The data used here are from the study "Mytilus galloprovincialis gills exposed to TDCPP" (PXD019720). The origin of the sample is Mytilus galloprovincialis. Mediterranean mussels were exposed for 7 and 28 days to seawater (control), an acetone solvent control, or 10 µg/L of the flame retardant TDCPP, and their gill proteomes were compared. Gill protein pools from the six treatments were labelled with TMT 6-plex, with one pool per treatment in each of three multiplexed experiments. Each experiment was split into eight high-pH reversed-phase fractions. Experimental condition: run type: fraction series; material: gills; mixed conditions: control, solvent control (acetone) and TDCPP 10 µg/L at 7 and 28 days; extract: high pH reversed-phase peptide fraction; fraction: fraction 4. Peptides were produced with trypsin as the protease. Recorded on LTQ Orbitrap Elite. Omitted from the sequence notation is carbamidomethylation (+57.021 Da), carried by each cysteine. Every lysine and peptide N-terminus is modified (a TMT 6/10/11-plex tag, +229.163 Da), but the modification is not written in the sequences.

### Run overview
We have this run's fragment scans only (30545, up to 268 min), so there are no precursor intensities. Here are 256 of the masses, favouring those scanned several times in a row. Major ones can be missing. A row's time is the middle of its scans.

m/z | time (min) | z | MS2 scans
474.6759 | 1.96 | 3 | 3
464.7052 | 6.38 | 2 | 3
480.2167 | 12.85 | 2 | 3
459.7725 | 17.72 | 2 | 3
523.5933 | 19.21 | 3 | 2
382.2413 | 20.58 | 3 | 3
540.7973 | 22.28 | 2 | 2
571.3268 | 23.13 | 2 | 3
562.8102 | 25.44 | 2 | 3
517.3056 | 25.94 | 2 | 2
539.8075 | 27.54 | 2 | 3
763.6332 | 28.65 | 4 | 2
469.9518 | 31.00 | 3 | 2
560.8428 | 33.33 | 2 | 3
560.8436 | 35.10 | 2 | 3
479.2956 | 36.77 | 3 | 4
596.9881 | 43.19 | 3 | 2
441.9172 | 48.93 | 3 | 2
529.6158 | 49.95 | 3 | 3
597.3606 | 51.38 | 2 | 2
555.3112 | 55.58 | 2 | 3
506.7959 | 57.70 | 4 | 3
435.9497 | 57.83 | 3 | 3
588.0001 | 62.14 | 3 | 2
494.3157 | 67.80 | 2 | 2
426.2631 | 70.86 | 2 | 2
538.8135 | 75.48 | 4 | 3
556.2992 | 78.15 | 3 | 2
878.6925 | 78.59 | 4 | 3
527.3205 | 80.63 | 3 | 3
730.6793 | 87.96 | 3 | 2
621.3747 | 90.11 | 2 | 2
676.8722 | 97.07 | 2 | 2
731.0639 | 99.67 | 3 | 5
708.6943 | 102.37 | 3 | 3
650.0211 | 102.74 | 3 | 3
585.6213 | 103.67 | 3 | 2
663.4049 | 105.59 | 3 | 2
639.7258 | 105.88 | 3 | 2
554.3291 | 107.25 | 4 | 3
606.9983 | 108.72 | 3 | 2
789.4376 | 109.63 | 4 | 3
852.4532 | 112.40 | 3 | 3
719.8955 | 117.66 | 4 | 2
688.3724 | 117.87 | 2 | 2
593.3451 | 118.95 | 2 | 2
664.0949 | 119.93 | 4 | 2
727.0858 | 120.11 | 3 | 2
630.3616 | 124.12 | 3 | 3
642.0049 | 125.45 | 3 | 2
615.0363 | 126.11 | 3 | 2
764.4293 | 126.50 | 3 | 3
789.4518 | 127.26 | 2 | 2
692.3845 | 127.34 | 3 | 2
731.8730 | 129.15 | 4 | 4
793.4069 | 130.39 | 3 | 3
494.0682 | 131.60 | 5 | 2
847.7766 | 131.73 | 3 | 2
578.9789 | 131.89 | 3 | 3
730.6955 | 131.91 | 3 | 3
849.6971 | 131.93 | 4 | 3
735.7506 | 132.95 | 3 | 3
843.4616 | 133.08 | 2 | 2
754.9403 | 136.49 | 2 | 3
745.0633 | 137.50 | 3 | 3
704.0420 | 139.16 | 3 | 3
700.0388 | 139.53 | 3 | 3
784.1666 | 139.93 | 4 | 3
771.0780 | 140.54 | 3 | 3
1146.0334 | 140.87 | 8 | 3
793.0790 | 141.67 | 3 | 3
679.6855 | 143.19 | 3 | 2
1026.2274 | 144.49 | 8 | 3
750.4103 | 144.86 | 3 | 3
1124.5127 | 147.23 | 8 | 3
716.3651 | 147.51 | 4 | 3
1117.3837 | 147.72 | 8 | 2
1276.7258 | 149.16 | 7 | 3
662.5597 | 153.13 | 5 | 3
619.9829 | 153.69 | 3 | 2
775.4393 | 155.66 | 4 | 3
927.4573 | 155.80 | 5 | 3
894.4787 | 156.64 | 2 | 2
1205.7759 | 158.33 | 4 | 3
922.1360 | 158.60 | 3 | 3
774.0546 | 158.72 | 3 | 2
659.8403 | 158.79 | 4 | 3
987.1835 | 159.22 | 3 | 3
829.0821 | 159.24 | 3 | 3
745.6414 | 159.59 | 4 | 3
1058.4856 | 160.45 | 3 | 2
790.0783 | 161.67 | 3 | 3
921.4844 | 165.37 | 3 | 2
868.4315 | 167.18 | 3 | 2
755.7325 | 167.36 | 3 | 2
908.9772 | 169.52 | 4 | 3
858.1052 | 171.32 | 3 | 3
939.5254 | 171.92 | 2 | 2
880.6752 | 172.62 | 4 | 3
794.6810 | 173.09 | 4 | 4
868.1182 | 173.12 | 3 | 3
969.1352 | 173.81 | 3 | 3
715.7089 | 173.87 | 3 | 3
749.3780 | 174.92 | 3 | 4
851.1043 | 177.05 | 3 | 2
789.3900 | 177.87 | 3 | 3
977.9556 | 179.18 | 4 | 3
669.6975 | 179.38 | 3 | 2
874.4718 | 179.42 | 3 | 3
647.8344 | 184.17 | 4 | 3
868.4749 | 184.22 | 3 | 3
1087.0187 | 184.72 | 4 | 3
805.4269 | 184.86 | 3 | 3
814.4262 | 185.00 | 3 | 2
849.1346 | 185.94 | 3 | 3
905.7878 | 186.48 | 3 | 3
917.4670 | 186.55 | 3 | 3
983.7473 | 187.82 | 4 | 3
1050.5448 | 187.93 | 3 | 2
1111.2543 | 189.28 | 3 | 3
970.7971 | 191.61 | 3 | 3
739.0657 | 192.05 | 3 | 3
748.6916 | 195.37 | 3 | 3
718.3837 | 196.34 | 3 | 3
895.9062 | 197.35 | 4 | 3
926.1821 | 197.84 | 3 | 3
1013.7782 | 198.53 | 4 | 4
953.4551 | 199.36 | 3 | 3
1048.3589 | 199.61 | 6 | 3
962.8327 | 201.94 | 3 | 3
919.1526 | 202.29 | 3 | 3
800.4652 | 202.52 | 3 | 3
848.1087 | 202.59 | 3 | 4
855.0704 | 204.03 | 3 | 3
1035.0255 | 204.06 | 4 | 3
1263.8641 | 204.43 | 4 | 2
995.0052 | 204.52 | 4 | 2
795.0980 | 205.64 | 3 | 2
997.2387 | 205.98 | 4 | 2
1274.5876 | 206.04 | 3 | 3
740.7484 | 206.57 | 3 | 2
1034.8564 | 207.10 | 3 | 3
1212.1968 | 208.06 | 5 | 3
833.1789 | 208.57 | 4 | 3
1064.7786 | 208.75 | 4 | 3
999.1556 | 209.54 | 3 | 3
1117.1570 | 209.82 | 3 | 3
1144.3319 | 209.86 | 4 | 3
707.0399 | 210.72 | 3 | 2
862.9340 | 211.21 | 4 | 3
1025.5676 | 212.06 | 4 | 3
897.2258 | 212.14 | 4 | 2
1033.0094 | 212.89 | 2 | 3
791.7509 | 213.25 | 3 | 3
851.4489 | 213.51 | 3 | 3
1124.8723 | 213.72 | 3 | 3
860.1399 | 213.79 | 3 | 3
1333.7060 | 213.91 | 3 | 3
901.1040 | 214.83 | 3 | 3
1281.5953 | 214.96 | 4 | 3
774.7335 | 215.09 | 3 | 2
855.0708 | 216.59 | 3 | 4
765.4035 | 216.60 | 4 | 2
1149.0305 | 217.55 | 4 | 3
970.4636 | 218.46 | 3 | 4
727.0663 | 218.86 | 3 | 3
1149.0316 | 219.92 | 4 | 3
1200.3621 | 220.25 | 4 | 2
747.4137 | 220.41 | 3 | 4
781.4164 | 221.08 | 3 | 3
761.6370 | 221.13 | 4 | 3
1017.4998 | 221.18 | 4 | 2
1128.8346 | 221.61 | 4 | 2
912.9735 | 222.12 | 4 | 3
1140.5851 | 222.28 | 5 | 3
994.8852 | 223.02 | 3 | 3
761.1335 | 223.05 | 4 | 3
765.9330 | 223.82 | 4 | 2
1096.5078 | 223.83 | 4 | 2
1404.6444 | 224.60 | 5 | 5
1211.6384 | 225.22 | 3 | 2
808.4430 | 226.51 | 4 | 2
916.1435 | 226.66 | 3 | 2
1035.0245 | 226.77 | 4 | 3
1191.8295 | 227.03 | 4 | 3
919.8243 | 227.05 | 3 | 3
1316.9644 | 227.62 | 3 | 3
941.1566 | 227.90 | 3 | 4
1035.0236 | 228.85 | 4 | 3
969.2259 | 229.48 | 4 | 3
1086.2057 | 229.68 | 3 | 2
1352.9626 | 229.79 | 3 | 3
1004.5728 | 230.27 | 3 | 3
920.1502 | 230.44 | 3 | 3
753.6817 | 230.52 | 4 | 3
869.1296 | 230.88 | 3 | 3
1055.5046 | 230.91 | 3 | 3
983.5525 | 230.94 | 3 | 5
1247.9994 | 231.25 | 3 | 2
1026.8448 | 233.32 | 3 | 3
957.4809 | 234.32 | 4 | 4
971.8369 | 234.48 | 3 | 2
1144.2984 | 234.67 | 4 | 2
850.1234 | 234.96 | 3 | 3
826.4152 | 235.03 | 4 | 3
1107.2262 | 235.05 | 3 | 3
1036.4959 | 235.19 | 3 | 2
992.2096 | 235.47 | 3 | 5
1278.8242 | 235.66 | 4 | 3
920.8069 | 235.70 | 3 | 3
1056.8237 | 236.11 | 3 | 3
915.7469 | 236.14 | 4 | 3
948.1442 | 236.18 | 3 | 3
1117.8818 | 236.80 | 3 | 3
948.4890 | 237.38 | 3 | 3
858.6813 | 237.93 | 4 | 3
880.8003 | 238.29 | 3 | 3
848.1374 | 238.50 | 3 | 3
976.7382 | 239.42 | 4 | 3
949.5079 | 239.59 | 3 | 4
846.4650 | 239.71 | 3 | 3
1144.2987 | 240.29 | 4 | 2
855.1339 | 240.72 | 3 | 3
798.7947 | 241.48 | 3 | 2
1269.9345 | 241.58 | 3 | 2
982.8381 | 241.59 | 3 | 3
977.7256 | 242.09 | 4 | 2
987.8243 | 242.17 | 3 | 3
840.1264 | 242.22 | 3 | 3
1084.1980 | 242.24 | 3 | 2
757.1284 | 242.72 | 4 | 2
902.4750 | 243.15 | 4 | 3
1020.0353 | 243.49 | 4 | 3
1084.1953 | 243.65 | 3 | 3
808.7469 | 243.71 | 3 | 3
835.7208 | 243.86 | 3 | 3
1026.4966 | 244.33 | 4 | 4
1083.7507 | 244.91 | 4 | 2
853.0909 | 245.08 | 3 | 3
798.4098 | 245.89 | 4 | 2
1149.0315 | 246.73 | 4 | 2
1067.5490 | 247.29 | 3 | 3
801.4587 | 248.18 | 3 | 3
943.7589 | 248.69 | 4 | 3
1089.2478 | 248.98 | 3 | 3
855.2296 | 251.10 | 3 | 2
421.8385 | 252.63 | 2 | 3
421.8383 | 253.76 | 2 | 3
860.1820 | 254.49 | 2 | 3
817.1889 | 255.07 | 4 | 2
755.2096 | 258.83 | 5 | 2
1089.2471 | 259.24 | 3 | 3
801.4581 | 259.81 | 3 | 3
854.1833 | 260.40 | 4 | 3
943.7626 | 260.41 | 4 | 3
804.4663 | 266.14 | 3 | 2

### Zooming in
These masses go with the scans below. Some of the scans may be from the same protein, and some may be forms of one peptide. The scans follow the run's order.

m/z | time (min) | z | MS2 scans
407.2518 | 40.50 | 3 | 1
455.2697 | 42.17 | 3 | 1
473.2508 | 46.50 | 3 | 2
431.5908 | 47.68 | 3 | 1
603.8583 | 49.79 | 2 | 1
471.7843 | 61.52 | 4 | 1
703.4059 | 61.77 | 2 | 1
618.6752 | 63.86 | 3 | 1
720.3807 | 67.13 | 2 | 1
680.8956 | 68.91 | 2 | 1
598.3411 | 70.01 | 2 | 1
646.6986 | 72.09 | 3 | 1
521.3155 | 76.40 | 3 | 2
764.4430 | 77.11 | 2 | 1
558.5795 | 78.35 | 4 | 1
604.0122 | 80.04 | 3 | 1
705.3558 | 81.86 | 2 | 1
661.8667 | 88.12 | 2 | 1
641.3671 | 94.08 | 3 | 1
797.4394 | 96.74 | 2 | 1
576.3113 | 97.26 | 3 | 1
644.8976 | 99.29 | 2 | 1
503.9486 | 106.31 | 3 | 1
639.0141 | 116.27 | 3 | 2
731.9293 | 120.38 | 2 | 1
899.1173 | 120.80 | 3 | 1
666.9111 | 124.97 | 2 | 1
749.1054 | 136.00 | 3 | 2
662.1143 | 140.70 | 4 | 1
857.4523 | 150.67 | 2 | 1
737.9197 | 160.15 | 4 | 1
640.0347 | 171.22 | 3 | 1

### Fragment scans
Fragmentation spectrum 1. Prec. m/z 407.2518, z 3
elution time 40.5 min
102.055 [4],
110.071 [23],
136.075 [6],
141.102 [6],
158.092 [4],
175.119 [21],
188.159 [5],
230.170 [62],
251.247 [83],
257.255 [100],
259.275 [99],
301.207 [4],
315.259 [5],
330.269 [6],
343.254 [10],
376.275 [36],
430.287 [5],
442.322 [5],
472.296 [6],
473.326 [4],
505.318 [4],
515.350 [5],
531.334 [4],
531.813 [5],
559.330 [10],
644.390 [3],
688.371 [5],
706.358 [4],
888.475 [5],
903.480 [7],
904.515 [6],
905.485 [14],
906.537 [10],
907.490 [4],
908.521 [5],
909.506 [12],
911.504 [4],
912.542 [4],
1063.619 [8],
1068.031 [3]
Explained peaks:
230.17,tag ion
315.26,a1
343.25,b1
376.28,y1
430.29,b2
531.33,b3
Putative peptide: LSTGQQK (30%)
From: Uncharacterized protein (MGAL_10B042822, A0A8B6HND9), if the peptide is right

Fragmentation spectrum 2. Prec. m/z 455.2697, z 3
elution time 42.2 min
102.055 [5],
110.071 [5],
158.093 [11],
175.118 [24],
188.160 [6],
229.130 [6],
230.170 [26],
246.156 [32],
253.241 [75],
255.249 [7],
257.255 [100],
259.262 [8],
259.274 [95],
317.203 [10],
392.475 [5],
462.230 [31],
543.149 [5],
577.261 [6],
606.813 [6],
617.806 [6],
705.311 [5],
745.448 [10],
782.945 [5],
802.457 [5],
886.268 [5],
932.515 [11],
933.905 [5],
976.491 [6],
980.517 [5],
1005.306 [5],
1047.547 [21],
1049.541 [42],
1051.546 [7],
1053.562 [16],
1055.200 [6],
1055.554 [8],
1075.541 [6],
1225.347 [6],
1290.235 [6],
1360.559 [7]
Explained peaks:
102.06,imm E
158.09,y1-NH3
175.12,y1
229.13,y2-NH3
230.17,tag ion
246.16,y2
317.20,b1
462.23,y4
577.26,y5
Putative peptide: SLKDSEAR (99%)
From: Vesicle-associated membrane protein-associated protein A (MGAL_10B083913, A0A8B6H3D0)

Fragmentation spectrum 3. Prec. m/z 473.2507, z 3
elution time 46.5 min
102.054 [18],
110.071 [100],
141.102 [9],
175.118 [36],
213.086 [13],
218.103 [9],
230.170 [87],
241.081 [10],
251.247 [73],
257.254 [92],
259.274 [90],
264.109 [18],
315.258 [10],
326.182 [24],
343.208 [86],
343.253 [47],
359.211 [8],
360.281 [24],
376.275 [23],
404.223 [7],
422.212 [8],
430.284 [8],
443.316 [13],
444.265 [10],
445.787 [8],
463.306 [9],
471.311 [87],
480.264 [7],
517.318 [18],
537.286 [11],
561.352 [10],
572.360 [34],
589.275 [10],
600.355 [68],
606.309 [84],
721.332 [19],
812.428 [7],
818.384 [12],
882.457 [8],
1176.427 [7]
Explained peaks: none
Putative peptide: unknown

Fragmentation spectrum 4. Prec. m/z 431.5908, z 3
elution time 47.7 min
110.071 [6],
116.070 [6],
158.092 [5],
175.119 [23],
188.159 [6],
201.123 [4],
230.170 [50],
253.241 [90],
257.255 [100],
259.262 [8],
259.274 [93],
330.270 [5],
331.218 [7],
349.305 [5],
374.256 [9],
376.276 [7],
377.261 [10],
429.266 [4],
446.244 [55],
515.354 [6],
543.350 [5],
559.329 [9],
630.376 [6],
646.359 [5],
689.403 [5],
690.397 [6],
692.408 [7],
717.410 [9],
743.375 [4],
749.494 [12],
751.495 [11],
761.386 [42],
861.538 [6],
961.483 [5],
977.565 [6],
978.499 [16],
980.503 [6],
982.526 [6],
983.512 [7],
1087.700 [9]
Explained peaks:
158.09,y1-NH3
175.12,y1
230.17,tag ion
331.22,b1
446.24,b2
515.35,y2-NH3
559.33,b3
630.38,y3-NH3
646.36,b4
717.41,y4-NH3
743.38,b5-H2O
761.39,b5
Putative peptide: TDLSDKR (99%)
From: Ras-related protein Rab-6A (MGAL_10B019254, A0A8B6CTB8)

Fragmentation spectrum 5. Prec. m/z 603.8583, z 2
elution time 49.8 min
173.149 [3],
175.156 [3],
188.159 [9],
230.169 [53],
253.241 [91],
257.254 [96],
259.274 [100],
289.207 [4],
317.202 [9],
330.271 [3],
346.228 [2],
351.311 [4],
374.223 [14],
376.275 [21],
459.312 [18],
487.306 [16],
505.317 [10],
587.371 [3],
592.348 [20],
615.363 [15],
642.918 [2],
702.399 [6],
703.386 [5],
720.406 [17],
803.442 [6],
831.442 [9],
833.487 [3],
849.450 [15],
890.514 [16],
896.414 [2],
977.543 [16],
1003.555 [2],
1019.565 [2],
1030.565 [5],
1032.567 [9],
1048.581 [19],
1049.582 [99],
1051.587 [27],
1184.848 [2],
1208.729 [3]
Explained peaks:
230.17,tag ion
289.21,a1
317.20,b1
346.23,a2
374.22,b2
376.28,y1
459.31,a3
487.31,b3
505.32,y2
587.37,a4
592.35,y3
615.36,b4
702.40,b5
703.39,y4-NH3
720.41,y4
803.44,a6
831.44,b6
833.49,y5
890.51,y6
Putative peptide: SGIQSEK (99%)
From: Uncharacterized protein (MGAL_10B092275B, A0A8B6CLZ5)

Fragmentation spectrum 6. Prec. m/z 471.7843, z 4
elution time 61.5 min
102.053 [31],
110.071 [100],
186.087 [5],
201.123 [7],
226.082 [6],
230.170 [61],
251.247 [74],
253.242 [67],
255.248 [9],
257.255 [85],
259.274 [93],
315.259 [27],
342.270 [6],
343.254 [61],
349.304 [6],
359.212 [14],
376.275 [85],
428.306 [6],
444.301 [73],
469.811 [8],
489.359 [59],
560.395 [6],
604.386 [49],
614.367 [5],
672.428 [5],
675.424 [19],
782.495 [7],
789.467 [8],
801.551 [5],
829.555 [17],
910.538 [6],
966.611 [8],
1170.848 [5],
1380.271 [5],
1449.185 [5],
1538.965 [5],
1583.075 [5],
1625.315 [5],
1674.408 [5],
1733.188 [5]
Explained peaks:
102.05,imm E
110.07,imm H
230.17,tag ion
376.28,y1
489.36,y2
604.39,y3
675.42,y4
789.47,y5
801.55,a3
829.56,b3
966.61,b4
Putative peptide: KLEHENADLK (98%)
From: Centrosomal protein CEP135 (MGAL_10B079780, A0A8B6DNA3)

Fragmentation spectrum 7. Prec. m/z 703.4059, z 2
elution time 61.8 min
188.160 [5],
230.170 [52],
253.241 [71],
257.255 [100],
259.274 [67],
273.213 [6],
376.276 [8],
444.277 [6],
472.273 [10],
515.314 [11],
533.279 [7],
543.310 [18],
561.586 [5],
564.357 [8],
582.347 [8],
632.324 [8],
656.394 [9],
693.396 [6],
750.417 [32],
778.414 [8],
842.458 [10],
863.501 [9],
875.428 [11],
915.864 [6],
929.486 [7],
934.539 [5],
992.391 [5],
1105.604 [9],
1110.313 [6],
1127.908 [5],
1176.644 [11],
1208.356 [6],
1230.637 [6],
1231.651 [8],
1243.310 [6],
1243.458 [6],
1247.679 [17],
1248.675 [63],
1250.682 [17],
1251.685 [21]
Explained peaks:
230.17,tag ion
273.21,a1
376.28,y1
444.28,a3
472.27,b3
515.31,a4
543.31,b4
564.36,y3
656.39,b5
693.40,y4
750.42,y5
842.46,b7
863.50,y6
929.49,b8
934.54,y7
1105.60,y9
Putative peptide: AGNAIGESTK (99%)
From: Neural cell adhesion molecule (MGAL_10B029499, A0A8B6EE91)

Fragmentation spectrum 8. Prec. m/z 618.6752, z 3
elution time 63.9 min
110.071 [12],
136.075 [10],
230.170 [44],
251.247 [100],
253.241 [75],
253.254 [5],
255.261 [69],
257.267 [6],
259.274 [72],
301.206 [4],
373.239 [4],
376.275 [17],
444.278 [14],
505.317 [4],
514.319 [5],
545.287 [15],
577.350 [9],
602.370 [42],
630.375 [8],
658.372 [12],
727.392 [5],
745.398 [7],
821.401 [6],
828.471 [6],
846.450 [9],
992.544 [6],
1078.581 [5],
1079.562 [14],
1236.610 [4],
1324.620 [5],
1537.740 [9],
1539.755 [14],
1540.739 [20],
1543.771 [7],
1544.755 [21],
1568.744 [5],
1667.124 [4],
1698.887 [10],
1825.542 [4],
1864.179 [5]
Explained peaks:
136.08,imm Y
230.17,tag ion
373.24,a2
376.28,y1
505.32,y2
545.29,b4
602.37,y3
630.38,a5
658.37,b5
727.39,y11^2+
745.40,b6
828.47,y5-NH3
846.45,b7
Putative peptide: GNSGLSTYSRPEK (99%)
From: Kinesin-like protein (MGAL_10B032452, A0A8B6EJE5)

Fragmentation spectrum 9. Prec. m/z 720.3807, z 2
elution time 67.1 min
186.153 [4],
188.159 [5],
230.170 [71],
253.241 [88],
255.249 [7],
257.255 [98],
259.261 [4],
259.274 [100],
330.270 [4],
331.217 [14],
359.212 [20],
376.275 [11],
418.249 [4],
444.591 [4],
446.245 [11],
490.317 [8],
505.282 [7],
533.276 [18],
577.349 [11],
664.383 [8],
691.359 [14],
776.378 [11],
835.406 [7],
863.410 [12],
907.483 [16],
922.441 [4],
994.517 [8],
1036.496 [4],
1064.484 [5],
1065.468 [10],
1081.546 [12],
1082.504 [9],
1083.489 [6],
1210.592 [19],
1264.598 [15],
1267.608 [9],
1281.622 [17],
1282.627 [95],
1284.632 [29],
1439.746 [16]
Explained peaks:
230.17,tag ion
331.22,a1
359.21,b1
376.28,y1
418.25,a2
446.25,b2
490.32,y2
505.28,a3
533.28,b3
577.35,y3
664.38,y4
776.38,b5
863.41,b6
907.48,y6
994.52,y7
1064.48,b8
1081.55,y8
1439.75,precursor
Putative peptide: ESSWGSSNK (99%)
From: ADP-ribosylation factor GTPase-activating protein 2/3 (MGAL_10B027354, A0A8B6GV74)

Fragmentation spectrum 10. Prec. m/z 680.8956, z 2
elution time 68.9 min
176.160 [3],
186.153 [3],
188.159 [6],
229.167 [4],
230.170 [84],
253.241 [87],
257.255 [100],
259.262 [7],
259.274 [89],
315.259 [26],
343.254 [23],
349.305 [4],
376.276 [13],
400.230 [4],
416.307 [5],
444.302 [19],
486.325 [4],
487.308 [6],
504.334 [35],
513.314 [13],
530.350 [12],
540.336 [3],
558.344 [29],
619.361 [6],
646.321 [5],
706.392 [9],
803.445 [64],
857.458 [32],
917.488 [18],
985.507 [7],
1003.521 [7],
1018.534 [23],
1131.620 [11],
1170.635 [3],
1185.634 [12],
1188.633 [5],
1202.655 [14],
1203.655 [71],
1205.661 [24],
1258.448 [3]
Explained peaks:
230.17,tag ion
315.26,a1
343.25,b1
376.28,y1
416.31,a2
444.30,b2
486.33,y2-H2O
487.31,y2-NH3
504.33,y2
530.35,a3
540.34,b3-H2O
558.34,b3
619.36,y3
706.39,y4
803.45,y5
857.46,b6
917.49,y6
985.51,b7
1018.53,y7
Putative peptide: LTNPSDQK (99%)
From: Vesicle-associated membrane protein-associated protein A (MGAL_10B083913, A0A8B6H3D0)

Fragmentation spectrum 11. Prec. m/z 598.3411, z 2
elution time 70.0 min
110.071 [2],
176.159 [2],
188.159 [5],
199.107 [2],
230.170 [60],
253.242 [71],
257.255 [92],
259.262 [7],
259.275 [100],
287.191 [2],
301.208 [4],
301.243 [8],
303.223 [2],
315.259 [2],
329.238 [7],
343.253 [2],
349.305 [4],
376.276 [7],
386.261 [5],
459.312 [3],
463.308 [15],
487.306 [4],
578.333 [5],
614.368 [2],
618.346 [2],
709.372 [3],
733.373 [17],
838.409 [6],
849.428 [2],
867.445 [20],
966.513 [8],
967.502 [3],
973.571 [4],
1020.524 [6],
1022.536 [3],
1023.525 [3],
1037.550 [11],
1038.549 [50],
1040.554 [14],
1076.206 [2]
Explained peaks:
230.17,tag ion
301.24,a1
329.24,b1
376.28,y1
386.26,b2
459.31,a3
463.31,y2
487.31,b3
578.33,y3
618.35,b4
709.37,y4
733.37,b5
849.43,y6-H2O
867.45,y6
Putative peptide: VGTMDSK (99%)
From: Neural cell adhesion molecule (MGAL_10B029499, A0A8B6EE91)

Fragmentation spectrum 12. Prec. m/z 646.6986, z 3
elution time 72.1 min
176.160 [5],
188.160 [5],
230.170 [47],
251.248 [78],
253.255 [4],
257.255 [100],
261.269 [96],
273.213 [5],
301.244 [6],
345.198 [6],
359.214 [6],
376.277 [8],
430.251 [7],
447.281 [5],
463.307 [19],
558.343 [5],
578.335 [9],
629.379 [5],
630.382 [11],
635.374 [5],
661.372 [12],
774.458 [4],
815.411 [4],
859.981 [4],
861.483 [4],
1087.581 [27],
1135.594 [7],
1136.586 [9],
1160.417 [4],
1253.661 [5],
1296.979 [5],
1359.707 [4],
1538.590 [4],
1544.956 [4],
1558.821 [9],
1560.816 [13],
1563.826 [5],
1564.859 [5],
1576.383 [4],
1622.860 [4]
Explained peaks:
230.17,tag ion
359.21,b1
376.28,y1
430.25,b2
463.31,y2
578.34,y3
661.37,y4-CH4SO
774.46,y5-CH4SO
1087.58,y8-CH4SO
Putative peptide: EAKPESLM[Oxidation]DSK (90%)
From: Vesicle-associated membrane protein-associated protein A (MGAL_10B083913, A0A8B6H3D0)

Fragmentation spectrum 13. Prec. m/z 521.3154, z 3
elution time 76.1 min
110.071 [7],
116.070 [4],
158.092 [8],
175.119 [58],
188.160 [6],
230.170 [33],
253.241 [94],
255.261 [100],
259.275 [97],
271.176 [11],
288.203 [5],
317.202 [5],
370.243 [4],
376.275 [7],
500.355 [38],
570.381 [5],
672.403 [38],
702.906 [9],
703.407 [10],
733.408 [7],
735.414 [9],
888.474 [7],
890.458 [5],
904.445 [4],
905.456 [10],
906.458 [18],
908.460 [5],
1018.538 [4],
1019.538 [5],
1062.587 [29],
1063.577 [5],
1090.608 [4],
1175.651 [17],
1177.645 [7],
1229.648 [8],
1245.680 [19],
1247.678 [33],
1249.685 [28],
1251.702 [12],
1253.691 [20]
Explained peaks:
158.09,y1-NH3
175.12,y1
230.17,tag ion
271.18,y2-NH3
288.20,y2
317.20,b1
370.24,y3-NH3
500.36,y4
672.40,y6
888.47,y8
1062.59,b6
Putative peptide: SKTDGDIVLR (99%)
From: Cilia- and flagella-associated protein 126 (MGAL_10B037626, A0A8B6HJY0)

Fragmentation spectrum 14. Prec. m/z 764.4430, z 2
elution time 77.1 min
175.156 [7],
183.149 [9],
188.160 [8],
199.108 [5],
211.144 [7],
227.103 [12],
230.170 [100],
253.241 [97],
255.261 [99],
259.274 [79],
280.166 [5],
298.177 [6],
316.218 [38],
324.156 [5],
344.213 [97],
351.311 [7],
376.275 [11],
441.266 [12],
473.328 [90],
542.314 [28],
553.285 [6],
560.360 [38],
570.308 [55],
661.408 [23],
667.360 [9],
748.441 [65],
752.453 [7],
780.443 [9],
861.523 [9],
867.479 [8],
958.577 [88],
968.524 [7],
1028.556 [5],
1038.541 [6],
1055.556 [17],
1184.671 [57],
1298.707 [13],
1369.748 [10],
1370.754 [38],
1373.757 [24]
Explained peaks:
183.15,int PI-CO
199.11,int PE-CO
211.14,int PI
227.10,int PE
230.17,tag ion
280.17,int PIS-H2O
298.18,int PIS
316.22,a1
324.16,int PEP
344.21,b1
376.28,y1
441.27,b2
473.33,y2
542.31,a3
553.29,b3-NH3
560.36,y3
570.31,b3
661.41,y4
667.36,b4
748.44,y5
752.45,a5
780.44,b5
861.52,y6
867.48,b6
958.58,y7
968.52,b7
1055.56,b8
1184.67,y9
Putative peptide: NPEPISTSPK (99%)
From: Cilia- and flagella-associated protein 126 (MGAL_10B037626, A0A8B6HJY0)

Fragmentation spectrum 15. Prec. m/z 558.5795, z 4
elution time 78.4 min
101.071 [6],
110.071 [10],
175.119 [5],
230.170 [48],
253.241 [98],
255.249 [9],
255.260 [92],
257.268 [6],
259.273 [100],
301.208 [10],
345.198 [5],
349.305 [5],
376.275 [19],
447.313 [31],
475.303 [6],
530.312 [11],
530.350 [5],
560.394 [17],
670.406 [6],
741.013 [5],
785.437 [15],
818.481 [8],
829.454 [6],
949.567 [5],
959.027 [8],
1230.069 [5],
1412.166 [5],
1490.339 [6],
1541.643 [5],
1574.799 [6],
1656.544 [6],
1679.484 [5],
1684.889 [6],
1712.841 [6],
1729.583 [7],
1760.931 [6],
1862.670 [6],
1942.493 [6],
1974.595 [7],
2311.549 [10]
Explained peaks:
101.07,imm Q
230.17,tag ion
301.21,b1
376.28,y1
447.31,y2
560.39,y3
670.41,b4
785.44,b5
818.48,y5
Putative peptide: AQQLDKDREELAK (99%)
From: ADP-ribosylation factor GTPase-activating protein 2/3 (MGAL_10B027354, A0A8B6GV74)

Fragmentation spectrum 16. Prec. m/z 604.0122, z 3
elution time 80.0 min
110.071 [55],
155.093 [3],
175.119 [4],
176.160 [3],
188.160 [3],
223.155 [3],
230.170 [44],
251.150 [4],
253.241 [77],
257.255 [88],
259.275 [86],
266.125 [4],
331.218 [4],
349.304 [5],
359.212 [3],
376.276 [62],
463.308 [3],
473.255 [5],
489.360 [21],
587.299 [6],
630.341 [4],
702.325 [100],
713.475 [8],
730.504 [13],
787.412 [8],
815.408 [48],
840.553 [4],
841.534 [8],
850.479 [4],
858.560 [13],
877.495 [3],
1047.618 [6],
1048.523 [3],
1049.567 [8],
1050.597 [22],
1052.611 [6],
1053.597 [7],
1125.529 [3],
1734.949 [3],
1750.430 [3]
Explained peaks:
110.07,imm H
223.16,int LH-CO
230.17,tag ion
251.15,int LH
266.13,int HQ
331.22,a1
359.21,b1
376.28,y1
473.26,b2
489.36,y2
587.30,b3
702.33,b4
713.48,y4-NH3
730.50,y4
787.41,a5
815.41,b5
841.53,y5-NH3
858.56,y5
Putative peptide: ENNDLHQQLIK (99%)
From: Centrosomal protein CEP135 (MGAL_10B079780, A0A8B6DNA3)

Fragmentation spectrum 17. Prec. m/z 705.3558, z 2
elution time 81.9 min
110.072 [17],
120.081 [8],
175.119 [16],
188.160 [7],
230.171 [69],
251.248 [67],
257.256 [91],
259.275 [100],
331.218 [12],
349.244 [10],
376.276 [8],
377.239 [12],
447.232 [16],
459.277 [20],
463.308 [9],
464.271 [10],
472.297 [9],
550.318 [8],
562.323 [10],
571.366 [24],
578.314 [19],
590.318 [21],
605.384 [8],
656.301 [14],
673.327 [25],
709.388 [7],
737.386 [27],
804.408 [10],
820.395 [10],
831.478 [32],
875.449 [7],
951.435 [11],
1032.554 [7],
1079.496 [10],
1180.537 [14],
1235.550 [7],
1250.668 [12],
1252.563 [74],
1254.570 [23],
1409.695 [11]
Explained peaks:
120.08,imm F
175.12,y1
230.17,tag ion
331.22,b1
447.23,y5
459.28,b2
562.32,a3
590.32,b3
656.30,y7-NH3
673.33,y7
709.39,a4
737.39,b4
820.40,y8
951.44,y9
1079.50,y10
Putative peptide: TQMFPEGGSAR (99%)
From: Neural cell adhesion molecule (MGAL_10B029499, A0A8B6EE91)
Another precursor seems to contribute: FSNPEAASK [z=2] - y1 376.28, y2 463.31, b2 464.27, b3 578.31, y4 605.38, b5 804.41, y6 831.48, b6 875.45, y8 1032.55

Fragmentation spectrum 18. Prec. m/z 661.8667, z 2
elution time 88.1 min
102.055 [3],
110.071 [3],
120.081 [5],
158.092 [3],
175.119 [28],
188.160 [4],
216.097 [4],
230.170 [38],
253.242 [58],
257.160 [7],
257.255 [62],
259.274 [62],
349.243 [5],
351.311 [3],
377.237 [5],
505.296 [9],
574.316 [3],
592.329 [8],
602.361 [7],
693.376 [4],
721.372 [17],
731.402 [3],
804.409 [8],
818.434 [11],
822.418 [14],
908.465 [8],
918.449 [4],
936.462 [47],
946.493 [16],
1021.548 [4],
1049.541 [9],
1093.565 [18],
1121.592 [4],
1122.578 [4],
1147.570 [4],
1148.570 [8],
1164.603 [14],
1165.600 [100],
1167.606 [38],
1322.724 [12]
Explained peaks:
102.06,imm E
120.08,imm F
158.09,y1-NH3
175.12,y1
230.17,tag ion
257.16,y2-NH3
349.24,a1
377.24,b1
505.30,b2
574.32,b3-H2O
592.33,b3
602.36,y5
693.38,a4
721.37,b4
731.40,y6
804.41,b5-H2O
818.43,y7
822.42,b5
908.47,a6
918.45,b6-H2O
936.46,b6
946.49,y8
1021.55,a7
1049.54,b7
1322.72,precursor
Putative peptide: FQSETNIVR (99%)
From: Glycine cleavage system P protein (MGAL_10B068987, A0A8B6EPE6)

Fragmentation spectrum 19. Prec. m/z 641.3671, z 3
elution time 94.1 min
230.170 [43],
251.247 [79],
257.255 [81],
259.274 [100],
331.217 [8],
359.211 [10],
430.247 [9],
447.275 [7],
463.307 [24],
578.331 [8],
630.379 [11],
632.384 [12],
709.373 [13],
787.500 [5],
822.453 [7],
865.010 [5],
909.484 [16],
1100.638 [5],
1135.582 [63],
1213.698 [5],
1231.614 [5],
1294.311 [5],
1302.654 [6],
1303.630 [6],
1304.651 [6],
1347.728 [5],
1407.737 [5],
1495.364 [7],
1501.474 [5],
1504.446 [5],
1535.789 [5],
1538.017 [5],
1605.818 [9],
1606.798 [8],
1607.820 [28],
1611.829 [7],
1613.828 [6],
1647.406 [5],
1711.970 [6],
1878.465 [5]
Relative to scan 12, this peptide measures about 15.99 Da lighter. The peaks in common include scan 12's b1, b2, y2 and y3.
Explained peaks:
230.17,tag ion
331.22,a1
359.21,b1
430.25,b2
463.31,y2
578.33,y3
709.37,y4
787.50,b3
822.45,y5
909.48,y6
1100.64,b6
1135.58,y8
1213.70,b7
Putative peptide: EAKPESLMDSK (99%)
From: Vesicle-associated membrane protein-associated protein A (MGAL_10B083913, A0A8B6H3D0)

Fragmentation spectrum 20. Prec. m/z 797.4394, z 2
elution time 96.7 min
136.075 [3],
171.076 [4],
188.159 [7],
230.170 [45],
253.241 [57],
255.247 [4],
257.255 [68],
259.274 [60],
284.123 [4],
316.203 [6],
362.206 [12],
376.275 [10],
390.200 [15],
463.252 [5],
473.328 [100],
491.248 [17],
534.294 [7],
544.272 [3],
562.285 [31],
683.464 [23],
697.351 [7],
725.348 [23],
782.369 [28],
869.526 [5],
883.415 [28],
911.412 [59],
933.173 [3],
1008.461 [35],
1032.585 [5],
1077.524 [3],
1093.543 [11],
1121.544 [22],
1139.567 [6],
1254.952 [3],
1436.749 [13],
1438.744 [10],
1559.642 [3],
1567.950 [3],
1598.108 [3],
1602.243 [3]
Explained peaks:
136.08,imm Y
230.17,tag ion
284.12,int GEP
362.21,a1
376.28,y1
390.20,b1
463.25,a2
473.33,y2
491.25,b2
534.29,a3
544.27,b3-H2O
562.29,b3
683.46,y4
697.35,a4
725.35,b4
782.37,b5
869.53,y6
883.42,a6
911.41,b6
1008.46,b7
1032.59,y7
1121.54,b8
Putative peptide: CTAYGEPIPK (99%)
From: Neural cell adhesion molecule (MGAL_10B029499, A0A8B6EE91)

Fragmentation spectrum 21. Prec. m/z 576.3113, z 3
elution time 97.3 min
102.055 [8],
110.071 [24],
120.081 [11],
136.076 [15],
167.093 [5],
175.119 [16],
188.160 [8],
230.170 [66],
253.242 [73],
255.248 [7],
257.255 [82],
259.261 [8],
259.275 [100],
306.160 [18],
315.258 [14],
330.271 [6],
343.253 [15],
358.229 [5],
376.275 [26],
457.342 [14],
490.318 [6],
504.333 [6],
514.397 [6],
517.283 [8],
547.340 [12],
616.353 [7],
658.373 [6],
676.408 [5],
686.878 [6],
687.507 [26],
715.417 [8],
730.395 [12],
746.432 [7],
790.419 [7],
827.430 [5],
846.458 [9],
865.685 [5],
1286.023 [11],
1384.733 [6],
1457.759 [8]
Explained peaks:
136.08,imm Y
230.17,tag ion
376.28,y1
504.33,y3
517.28,b3
616.35,b4
730.40,b5
827.43,y5
Putative peptide: DTAVNAVCYGAK (90%)
From: Uncharacterized protein (MGAL_10B092275B, A0A8B6CLZ5)

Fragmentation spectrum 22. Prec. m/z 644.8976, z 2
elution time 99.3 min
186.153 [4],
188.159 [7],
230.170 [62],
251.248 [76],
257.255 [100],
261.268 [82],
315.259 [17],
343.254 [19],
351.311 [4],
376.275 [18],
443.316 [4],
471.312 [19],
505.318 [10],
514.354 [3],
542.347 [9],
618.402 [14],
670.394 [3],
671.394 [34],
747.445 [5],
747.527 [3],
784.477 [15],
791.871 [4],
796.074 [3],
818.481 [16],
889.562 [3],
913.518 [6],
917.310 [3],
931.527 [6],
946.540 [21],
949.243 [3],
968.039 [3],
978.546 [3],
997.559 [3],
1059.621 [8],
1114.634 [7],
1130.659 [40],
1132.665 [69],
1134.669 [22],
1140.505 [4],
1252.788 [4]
Explained peaks:
230.17,tag ion
315.26,a1
343.25,b1
376.28,y1
443.32,a2
471.31,b2
505.32,y2
514.35,a3
542.35,b3
618.40,y3
671.39,b4
747.45,y4
784.48,b5
818.48,y5
913.52,b6
946.54,y6
Putative peptide: LQAEIEK (95%)
From: Vesicle-associated membrane protein-associated protein A (MGAL_10B083913, A0A8B6H3D0)

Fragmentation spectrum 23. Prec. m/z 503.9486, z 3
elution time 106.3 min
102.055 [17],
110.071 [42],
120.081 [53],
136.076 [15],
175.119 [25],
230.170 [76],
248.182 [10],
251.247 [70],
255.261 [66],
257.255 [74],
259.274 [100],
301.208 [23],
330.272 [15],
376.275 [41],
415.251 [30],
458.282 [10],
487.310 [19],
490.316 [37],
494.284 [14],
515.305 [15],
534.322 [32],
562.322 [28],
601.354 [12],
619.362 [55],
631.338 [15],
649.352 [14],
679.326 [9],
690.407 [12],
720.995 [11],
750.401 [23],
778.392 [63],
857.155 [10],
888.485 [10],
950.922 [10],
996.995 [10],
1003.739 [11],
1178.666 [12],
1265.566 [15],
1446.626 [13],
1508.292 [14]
Explained peaks:
102.06,imm E
120.08,imm F
230.17,tag ion
301.21,b1
376.28,y1
415.25,b2
490.32,y2
534.32,a3
562.32,b3
601.35,y3-H2O
619.36,y3
631.34,b4-H2O
649.35,b4
750.40,a5
778.39,b5
Putative peptide: ANFSEIENK (99%)
From: ADP-ribosylation factor GTPase-activating protein 2/3 (MGAL_10B027354, A0A8B6GV74)

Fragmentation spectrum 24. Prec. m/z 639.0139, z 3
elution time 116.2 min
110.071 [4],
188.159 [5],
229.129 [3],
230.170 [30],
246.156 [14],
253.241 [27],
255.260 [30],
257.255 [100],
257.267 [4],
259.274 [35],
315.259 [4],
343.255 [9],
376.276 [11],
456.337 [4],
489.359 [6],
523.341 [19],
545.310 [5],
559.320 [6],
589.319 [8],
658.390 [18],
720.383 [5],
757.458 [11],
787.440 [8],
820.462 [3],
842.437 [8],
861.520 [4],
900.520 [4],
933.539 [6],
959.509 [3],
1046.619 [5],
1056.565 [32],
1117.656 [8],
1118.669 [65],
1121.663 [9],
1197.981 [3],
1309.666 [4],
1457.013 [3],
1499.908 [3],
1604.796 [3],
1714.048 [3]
Explained peaks:
229.13,y2-NH3
230.17,tag ion
246.16,y2
559.32,y5
589.32,b3
658.39,y6
757.46,y7
842.44,b6-NH3
959.51,y9
1056.57,y10
1309.67,y13-NH3
Putative peptide: MLDGGRPSDVVALEAR (90%)
From: Centrosomal protein CEP135 (MGAL_10B079780, A0A8B6DNA3)

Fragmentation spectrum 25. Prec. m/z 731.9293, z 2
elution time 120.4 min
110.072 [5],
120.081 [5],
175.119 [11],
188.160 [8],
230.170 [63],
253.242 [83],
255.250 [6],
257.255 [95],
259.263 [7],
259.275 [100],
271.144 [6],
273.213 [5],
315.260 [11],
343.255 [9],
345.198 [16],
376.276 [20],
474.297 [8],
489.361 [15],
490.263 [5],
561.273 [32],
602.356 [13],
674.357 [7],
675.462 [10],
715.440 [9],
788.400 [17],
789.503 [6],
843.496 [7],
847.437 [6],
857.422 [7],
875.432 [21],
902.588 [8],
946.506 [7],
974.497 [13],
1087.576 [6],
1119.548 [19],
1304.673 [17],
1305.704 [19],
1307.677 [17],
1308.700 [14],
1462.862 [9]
Explained peaks:
230.17,tag ion
345.20,b1
376.28,y1
489.36,y2
561.27,b3
674.36,b4
675.46,y4
788.40,b5
789.50,y5
847.44,a6
857.42,b6-H2O
875.43,b6
902.59,y6
946.51,a7
974.50,b7
1087.58,b8
1462.86,precursor
Putative peptide: DTDLNSVLK (99%)
From: Leucine zipper transcription factor-like protein 1 (MGAL_10B078269, A0A8B6EUH6)

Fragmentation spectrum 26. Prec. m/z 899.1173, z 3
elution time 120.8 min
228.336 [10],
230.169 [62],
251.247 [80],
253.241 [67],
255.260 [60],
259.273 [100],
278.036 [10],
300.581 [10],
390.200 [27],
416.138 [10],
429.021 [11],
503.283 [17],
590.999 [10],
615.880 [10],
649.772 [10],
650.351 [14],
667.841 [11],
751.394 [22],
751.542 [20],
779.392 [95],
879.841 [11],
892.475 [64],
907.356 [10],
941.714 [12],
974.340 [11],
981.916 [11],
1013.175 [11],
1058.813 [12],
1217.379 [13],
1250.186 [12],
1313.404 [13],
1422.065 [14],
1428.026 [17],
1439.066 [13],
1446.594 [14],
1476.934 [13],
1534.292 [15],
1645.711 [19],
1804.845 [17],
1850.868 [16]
Explained peaks:
230.17,tag ion
390.20,b1
503.28,b2
650.35,b3
751.39,a4
779.39,b4
892.48,b5
Putative peptide: CLFEIPNDNNQTREETEK (90%)
From: Vesicle-associated membrane protein-associated protein A (MGAL_10B083913, A0A8B6H3D0)

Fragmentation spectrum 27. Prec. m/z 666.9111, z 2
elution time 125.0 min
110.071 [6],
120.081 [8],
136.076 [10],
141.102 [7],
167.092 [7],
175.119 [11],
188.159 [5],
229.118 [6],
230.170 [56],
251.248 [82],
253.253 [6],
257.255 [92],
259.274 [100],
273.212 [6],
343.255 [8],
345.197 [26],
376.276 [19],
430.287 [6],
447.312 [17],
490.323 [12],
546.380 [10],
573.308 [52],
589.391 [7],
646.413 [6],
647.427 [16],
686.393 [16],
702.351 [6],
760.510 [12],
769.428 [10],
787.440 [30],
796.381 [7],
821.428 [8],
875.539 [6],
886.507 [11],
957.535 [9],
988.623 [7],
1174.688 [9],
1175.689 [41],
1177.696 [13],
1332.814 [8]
Explained peaks:
230.17,tag ion
345.20,b1
376.28,y1
430.29,a2
447.31,y2
546.38,y3
573.31,b3
647.43,y4
686.39,b4
760.51,y5
769.43,b5-H2O
787.44,b5
875.54,y6
886.51,b6
988.62,y7
1332.81,precursor
Putative peptide: DLDLTVAK (99%)
From: Carnitine O-acetyltransferase (MGAL_10B052664, A0A8B6DJD2)

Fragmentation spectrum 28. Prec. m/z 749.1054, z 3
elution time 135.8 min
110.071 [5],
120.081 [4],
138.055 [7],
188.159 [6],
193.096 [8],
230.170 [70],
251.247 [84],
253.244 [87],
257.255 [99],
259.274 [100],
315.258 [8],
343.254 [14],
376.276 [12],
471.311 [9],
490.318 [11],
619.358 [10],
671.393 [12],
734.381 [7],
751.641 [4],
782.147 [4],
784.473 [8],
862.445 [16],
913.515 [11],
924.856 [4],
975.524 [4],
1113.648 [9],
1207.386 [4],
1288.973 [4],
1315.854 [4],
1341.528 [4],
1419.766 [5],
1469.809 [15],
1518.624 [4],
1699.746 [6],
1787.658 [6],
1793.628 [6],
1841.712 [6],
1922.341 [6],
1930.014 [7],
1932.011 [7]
Relative to scan 22, this peptide measures about 956.51 Da heavier. The peaks in common include scan 22's b1, b2, b4, b5, b6 and y1.
Explained peaks:
230.17,tag ion
315.26,a1
343.25,b1
376.28,y1
471.31,b2
490.32,y2
619.36,y3
671.39,b4
734.38,y4
784.47,b5
862.45,y5
913.52,b6
975.52,y6
Putative peptide: LQAEIEKLQDENK (99%)
From: Vesicle-associated membrane protein-associated protein A (MGAL_10B083913, A0A8B6H3D0)

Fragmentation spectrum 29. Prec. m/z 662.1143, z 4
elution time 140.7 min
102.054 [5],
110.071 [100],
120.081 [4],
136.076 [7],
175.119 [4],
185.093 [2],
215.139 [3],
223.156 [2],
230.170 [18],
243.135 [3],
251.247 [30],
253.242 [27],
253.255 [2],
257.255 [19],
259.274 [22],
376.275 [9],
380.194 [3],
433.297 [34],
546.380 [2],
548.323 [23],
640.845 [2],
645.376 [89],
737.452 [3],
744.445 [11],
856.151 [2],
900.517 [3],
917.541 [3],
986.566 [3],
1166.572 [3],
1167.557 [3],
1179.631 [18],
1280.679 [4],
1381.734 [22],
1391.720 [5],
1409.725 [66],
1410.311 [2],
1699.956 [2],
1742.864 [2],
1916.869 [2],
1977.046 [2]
Explained peaks:
102.05,imm E
110.07,imm H
120.08,imm F
136.08,imm Y
215.14,int LE-CO
230.17,tag ion
243.14,int LE
376.28,y1
380.19,int EHL
433.30,y2
548.32,y3
640.85,b9^2+
645.38,y4
737.45,b5-NH3
744.45,y5
900.52,b6-NH3
917.54,b6
986.57,y7
1179.63,b8
1280.68,b9
1381.73,a10
1391.72,b10-H2O
1409.73,b10
Putative peptide: VRPTAYFDTEHLELVPDGK (99%)
From: Kinesin-like protein (MGAL_10B032452, A0A8B6EJE5)

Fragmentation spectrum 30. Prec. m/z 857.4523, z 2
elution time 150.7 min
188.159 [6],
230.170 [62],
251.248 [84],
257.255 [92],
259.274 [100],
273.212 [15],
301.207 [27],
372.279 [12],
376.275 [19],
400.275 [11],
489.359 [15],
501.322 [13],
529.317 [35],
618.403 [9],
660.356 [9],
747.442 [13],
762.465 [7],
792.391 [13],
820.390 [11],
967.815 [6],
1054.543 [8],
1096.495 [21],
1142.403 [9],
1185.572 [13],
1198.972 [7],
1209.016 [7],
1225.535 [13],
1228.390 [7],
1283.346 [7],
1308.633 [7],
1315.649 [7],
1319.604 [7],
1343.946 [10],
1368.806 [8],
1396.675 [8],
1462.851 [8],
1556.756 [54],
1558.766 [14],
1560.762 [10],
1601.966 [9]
Explained peaks:
230.17,tag ion
273.21,a1
301.21,b1
372.28,a2
376.28,y1
400.28,b2
489.36,y2
501.32,a3
529.32,b3
618.40,y3
660.36,b4
747.44,y4
792.39,a5
820.39,b5
1054.54,y6
1096.50,b7
1185.57,y7
1225.54,b8
1396.68,y9-NH3
Putative peptide: AVEMCFEELK (99%)
From: Leucine zipper transcription factor-like protein 1 (MGAL_10B078269, A0A8B6EUH6)

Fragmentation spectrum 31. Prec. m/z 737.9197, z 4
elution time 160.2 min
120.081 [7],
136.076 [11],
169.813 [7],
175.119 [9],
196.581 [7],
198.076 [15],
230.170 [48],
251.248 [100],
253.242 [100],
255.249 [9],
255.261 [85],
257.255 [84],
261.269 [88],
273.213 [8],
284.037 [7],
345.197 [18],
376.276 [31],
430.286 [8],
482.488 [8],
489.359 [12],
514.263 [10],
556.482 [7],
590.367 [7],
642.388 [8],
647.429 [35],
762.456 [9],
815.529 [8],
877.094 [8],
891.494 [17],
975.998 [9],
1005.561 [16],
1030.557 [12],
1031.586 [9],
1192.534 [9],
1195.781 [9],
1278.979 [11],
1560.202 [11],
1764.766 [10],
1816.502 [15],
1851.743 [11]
Explained peaks:
136.08,imm Y
230.17,tag ion
345.20,b1
376.28,y1
430.29,a2
489.36,y2
647.43,y4
762.46,y5
891.49,y6
Putative peptide: DLKPENLLYEDLREDSALK (90%)
From: Calcium/calmodulin-dependent protein kinase type IV (MGAL_10B034650, A0A8B6F0Y2)

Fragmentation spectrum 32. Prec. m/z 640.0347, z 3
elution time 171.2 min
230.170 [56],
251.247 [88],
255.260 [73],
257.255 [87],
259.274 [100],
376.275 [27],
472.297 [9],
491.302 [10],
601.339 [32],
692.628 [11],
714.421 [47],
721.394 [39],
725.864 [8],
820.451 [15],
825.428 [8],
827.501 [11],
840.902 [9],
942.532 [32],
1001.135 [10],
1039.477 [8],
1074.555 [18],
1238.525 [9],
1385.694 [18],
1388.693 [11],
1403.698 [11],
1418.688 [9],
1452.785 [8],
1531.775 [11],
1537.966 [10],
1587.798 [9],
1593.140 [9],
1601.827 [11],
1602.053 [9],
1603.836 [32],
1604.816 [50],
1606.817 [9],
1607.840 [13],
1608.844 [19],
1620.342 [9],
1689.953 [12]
Explained peaks:
230.17,tag ion
376.28,y1
472.30,b2
491.30,y2
601.34,b3
714.42,b4
721.39,y4
827.50,b5
942.53,b6
1074.56,y7-NH3
Putative peptide: LEELLDRVTEDK (99%)
From: Centrosomal protein CEP135 (MGAL_10B079780, A0A8B6DNA3)

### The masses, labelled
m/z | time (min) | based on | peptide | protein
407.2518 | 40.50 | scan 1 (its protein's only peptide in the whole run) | LSTGQQK (only a guess) | Uncharacterized protein (A0A8B6HND9), if the peptide is right (rests on one peptide)
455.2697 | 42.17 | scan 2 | SLKDSEAR | Vesicle-associated membrane protein-associated protein A (A0A8B6H3D0)
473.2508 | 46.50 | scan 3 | unknown | -
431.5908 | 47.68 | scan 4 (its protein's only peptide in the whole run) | TDLSDKR | Ras-related protein Rab-6A (A0A8B6CTB8) (rests on one peptide)
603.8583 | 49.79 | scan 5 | SGIQSEK | Uncharacterized protein (A0A8B6CLZ5)
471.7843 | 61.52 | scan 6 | KLEHENADLK | Centrosomal protein CEP135 (A0A8B6DNA3)
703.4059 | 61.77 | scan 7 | AGNAIGESTK | Neural cell adhesion molecule (A0A8B6EE91)
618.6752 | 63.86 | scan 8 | GNSGLSTYSRPEK | Kinesin-like protein (A0A8B6EJE5)
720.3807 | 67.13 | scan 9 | ESSWGSSNK | ADP-ribosylation factor GTPase-activating protein 2/3 (A0A8B6GV74)
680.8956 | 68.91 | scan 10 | LTNPSDQK | Vesicle-associated membrane protein-associated protein A (A0A8B6H3D0)
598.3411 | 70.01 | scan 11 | VGTMDSK | Neural cell adhesion molecule (A0A8B6EE91)
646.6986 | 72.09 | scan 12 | EAKPESLM[Oxidation]DSK | Vesicle-associated membrane protein-associated protein A (A0A8B6H3D0)
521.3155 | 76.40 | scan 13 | SKTDGDIVLR | Cilia- and flagella-associated protein 126 (A0A8B6HJY0)
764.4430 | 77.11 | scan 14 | NPEPISTSPK | Cilia- and flagella-associated protein 126 (A0A8B6HJY0)
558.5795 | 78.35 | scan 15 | AQQLDKDREELAK | ADP-ribosylation factor GTPase-activating protein 2/3 (A0A8B6GV74)
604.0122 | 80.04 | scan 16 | ENNDLHQQLIK | Centrosomal protein CEP135 (A0A8B6DNA3)
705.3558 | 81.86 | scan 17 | TQMFPEGGSAR | Neural cell adhesion molecule (A0A8B6EE91)
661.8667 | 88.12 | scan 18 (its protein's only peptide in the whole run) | FQSETNIVR | Glycine cleavage system P protein (A0A8B6EPE6) (rests on one peptide)
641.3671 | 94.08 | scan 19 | EAKPESLMDSK | Vesicle-associated membrane protein-associated protein A (A0A8B6H3D0)
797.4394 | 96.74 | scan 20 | CTAYGEPIPK | Neural cell adhesion molecule (A0A8B6EE91)
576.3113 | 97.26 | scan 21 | DTAVNAVCYGAK | Uncharacterized protein (A0A8B6CLZ5)
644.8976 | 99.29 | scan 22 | LQAEIEK | Vesicle-associated membrane protein-associated protein A (A0A8B6H3D0)
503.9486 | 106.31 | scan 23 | ANFSEIENK | ADP-ribosylation factor GTPase-activating protein 2/3 (A0A8B6GV74)
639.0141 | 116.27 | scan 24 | MLDGGRPSDVVALEAR | Centrosomal protein CEP135 (A0A8B6DNA3)
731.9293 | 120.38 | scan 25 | DTDLNSVLK | Leucine zipper transcription factor-like protein 1 (A0A8B6EUH6)
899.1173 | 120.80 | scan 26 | CLFEIPNDNNQTREETEK | Vesicle-associated membrane protein-associated protein A (A0A8B6H3D0)
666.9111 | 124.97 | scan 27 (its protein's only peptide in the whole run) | DLDLTVAK | Carnitine O-acetyltransferase (A0A8B6DJD2) (rests on one peptide)
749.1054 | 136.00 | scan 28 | LQAEIEKLQDENK | Vesicle-associated membrane protein-associated protein A (A0A8B6H3D0)
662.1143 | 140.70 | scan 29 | VRPTAYFDTEHLELVPDGK | Kinesin-like protein (A0A8B6EJE5)
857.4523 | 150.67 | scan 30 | AVEMCFEELK | Leucine zipper transcription factor-like protein 1 (A0A8B6EUH6)
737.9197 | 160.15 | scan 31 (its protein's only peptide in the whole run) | DLKPENLLYEDLREDSALK | Calcium/calmodulin-dependent protein kinase type IV (A0A8B6F0Y2) (rests on one peptide)
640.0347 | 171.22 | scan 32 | LEELLDRVTEDK | Centrosomal protein CEP135 (A0A8B6DNA3)

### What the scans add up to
- Scans 2, 10, 12, 19, 22, 26 and 28: 6 peptides of Vesicle-associated membrane protein-associated protein A (MGAL_10B083913, A0A8B6H3D0). These scans cover residues 30-37, 107-117, 120-137 and 170-190 of its 244 residues.
- Scans 5 and 21: 2 peptides of Uncharacterized protein (MGAL_10B092275B, A0A8B6CLZ5). These scans cover residues 268-274 and 320-331 of its 530 residues.
- Scans 6, 16, 24 and 32: 4 peptides of Centrosomal protein CEP135 (MGAL_10B079780, A0A8B6DNA3). These scans cover residues 85-95, 113-122, 252-267 and 408-419 of its 566 residues.
- Scans 7, 11, 17 and 20: 4 peptides of Neural cell adhesion molecule (MGAL_10B029499, A0A8B6EE91). These scans cover residues 132-142, 325-334, 494-503 and 560-566 of its 1140 residues.
- Scans 8 and 29: 2 peptides of Kinesin-like protein (MGAL_10B032452, A0A8B6EJE5). These scans cover residues 5-17 and 31-49 of its 849 residues.
- Scans 9, 15 and 23: 3 peptides of ADP-ribosylation factor GTPase-activating protein 2/3 (MGAL_10B027354, A0A8B6GV74). These scans cover residues 241-262 and 392-400 of its 541 residues.
- Scans 13 and 14: 2 peptides of Cilia- and flagella-associated protein 126 (MGAL_10B037626, A0A8B6HJY0). These scans cover residues 94-103 and 148-157 of its 238 residues.
- Scans 25 and 30: 2 peptides of Leucine zipper transcription factor-like protein 1 (MGAL_10B078269, A0A8B6EUH6). These scans cover residues 32-41 and 129-137 of its 298 residues.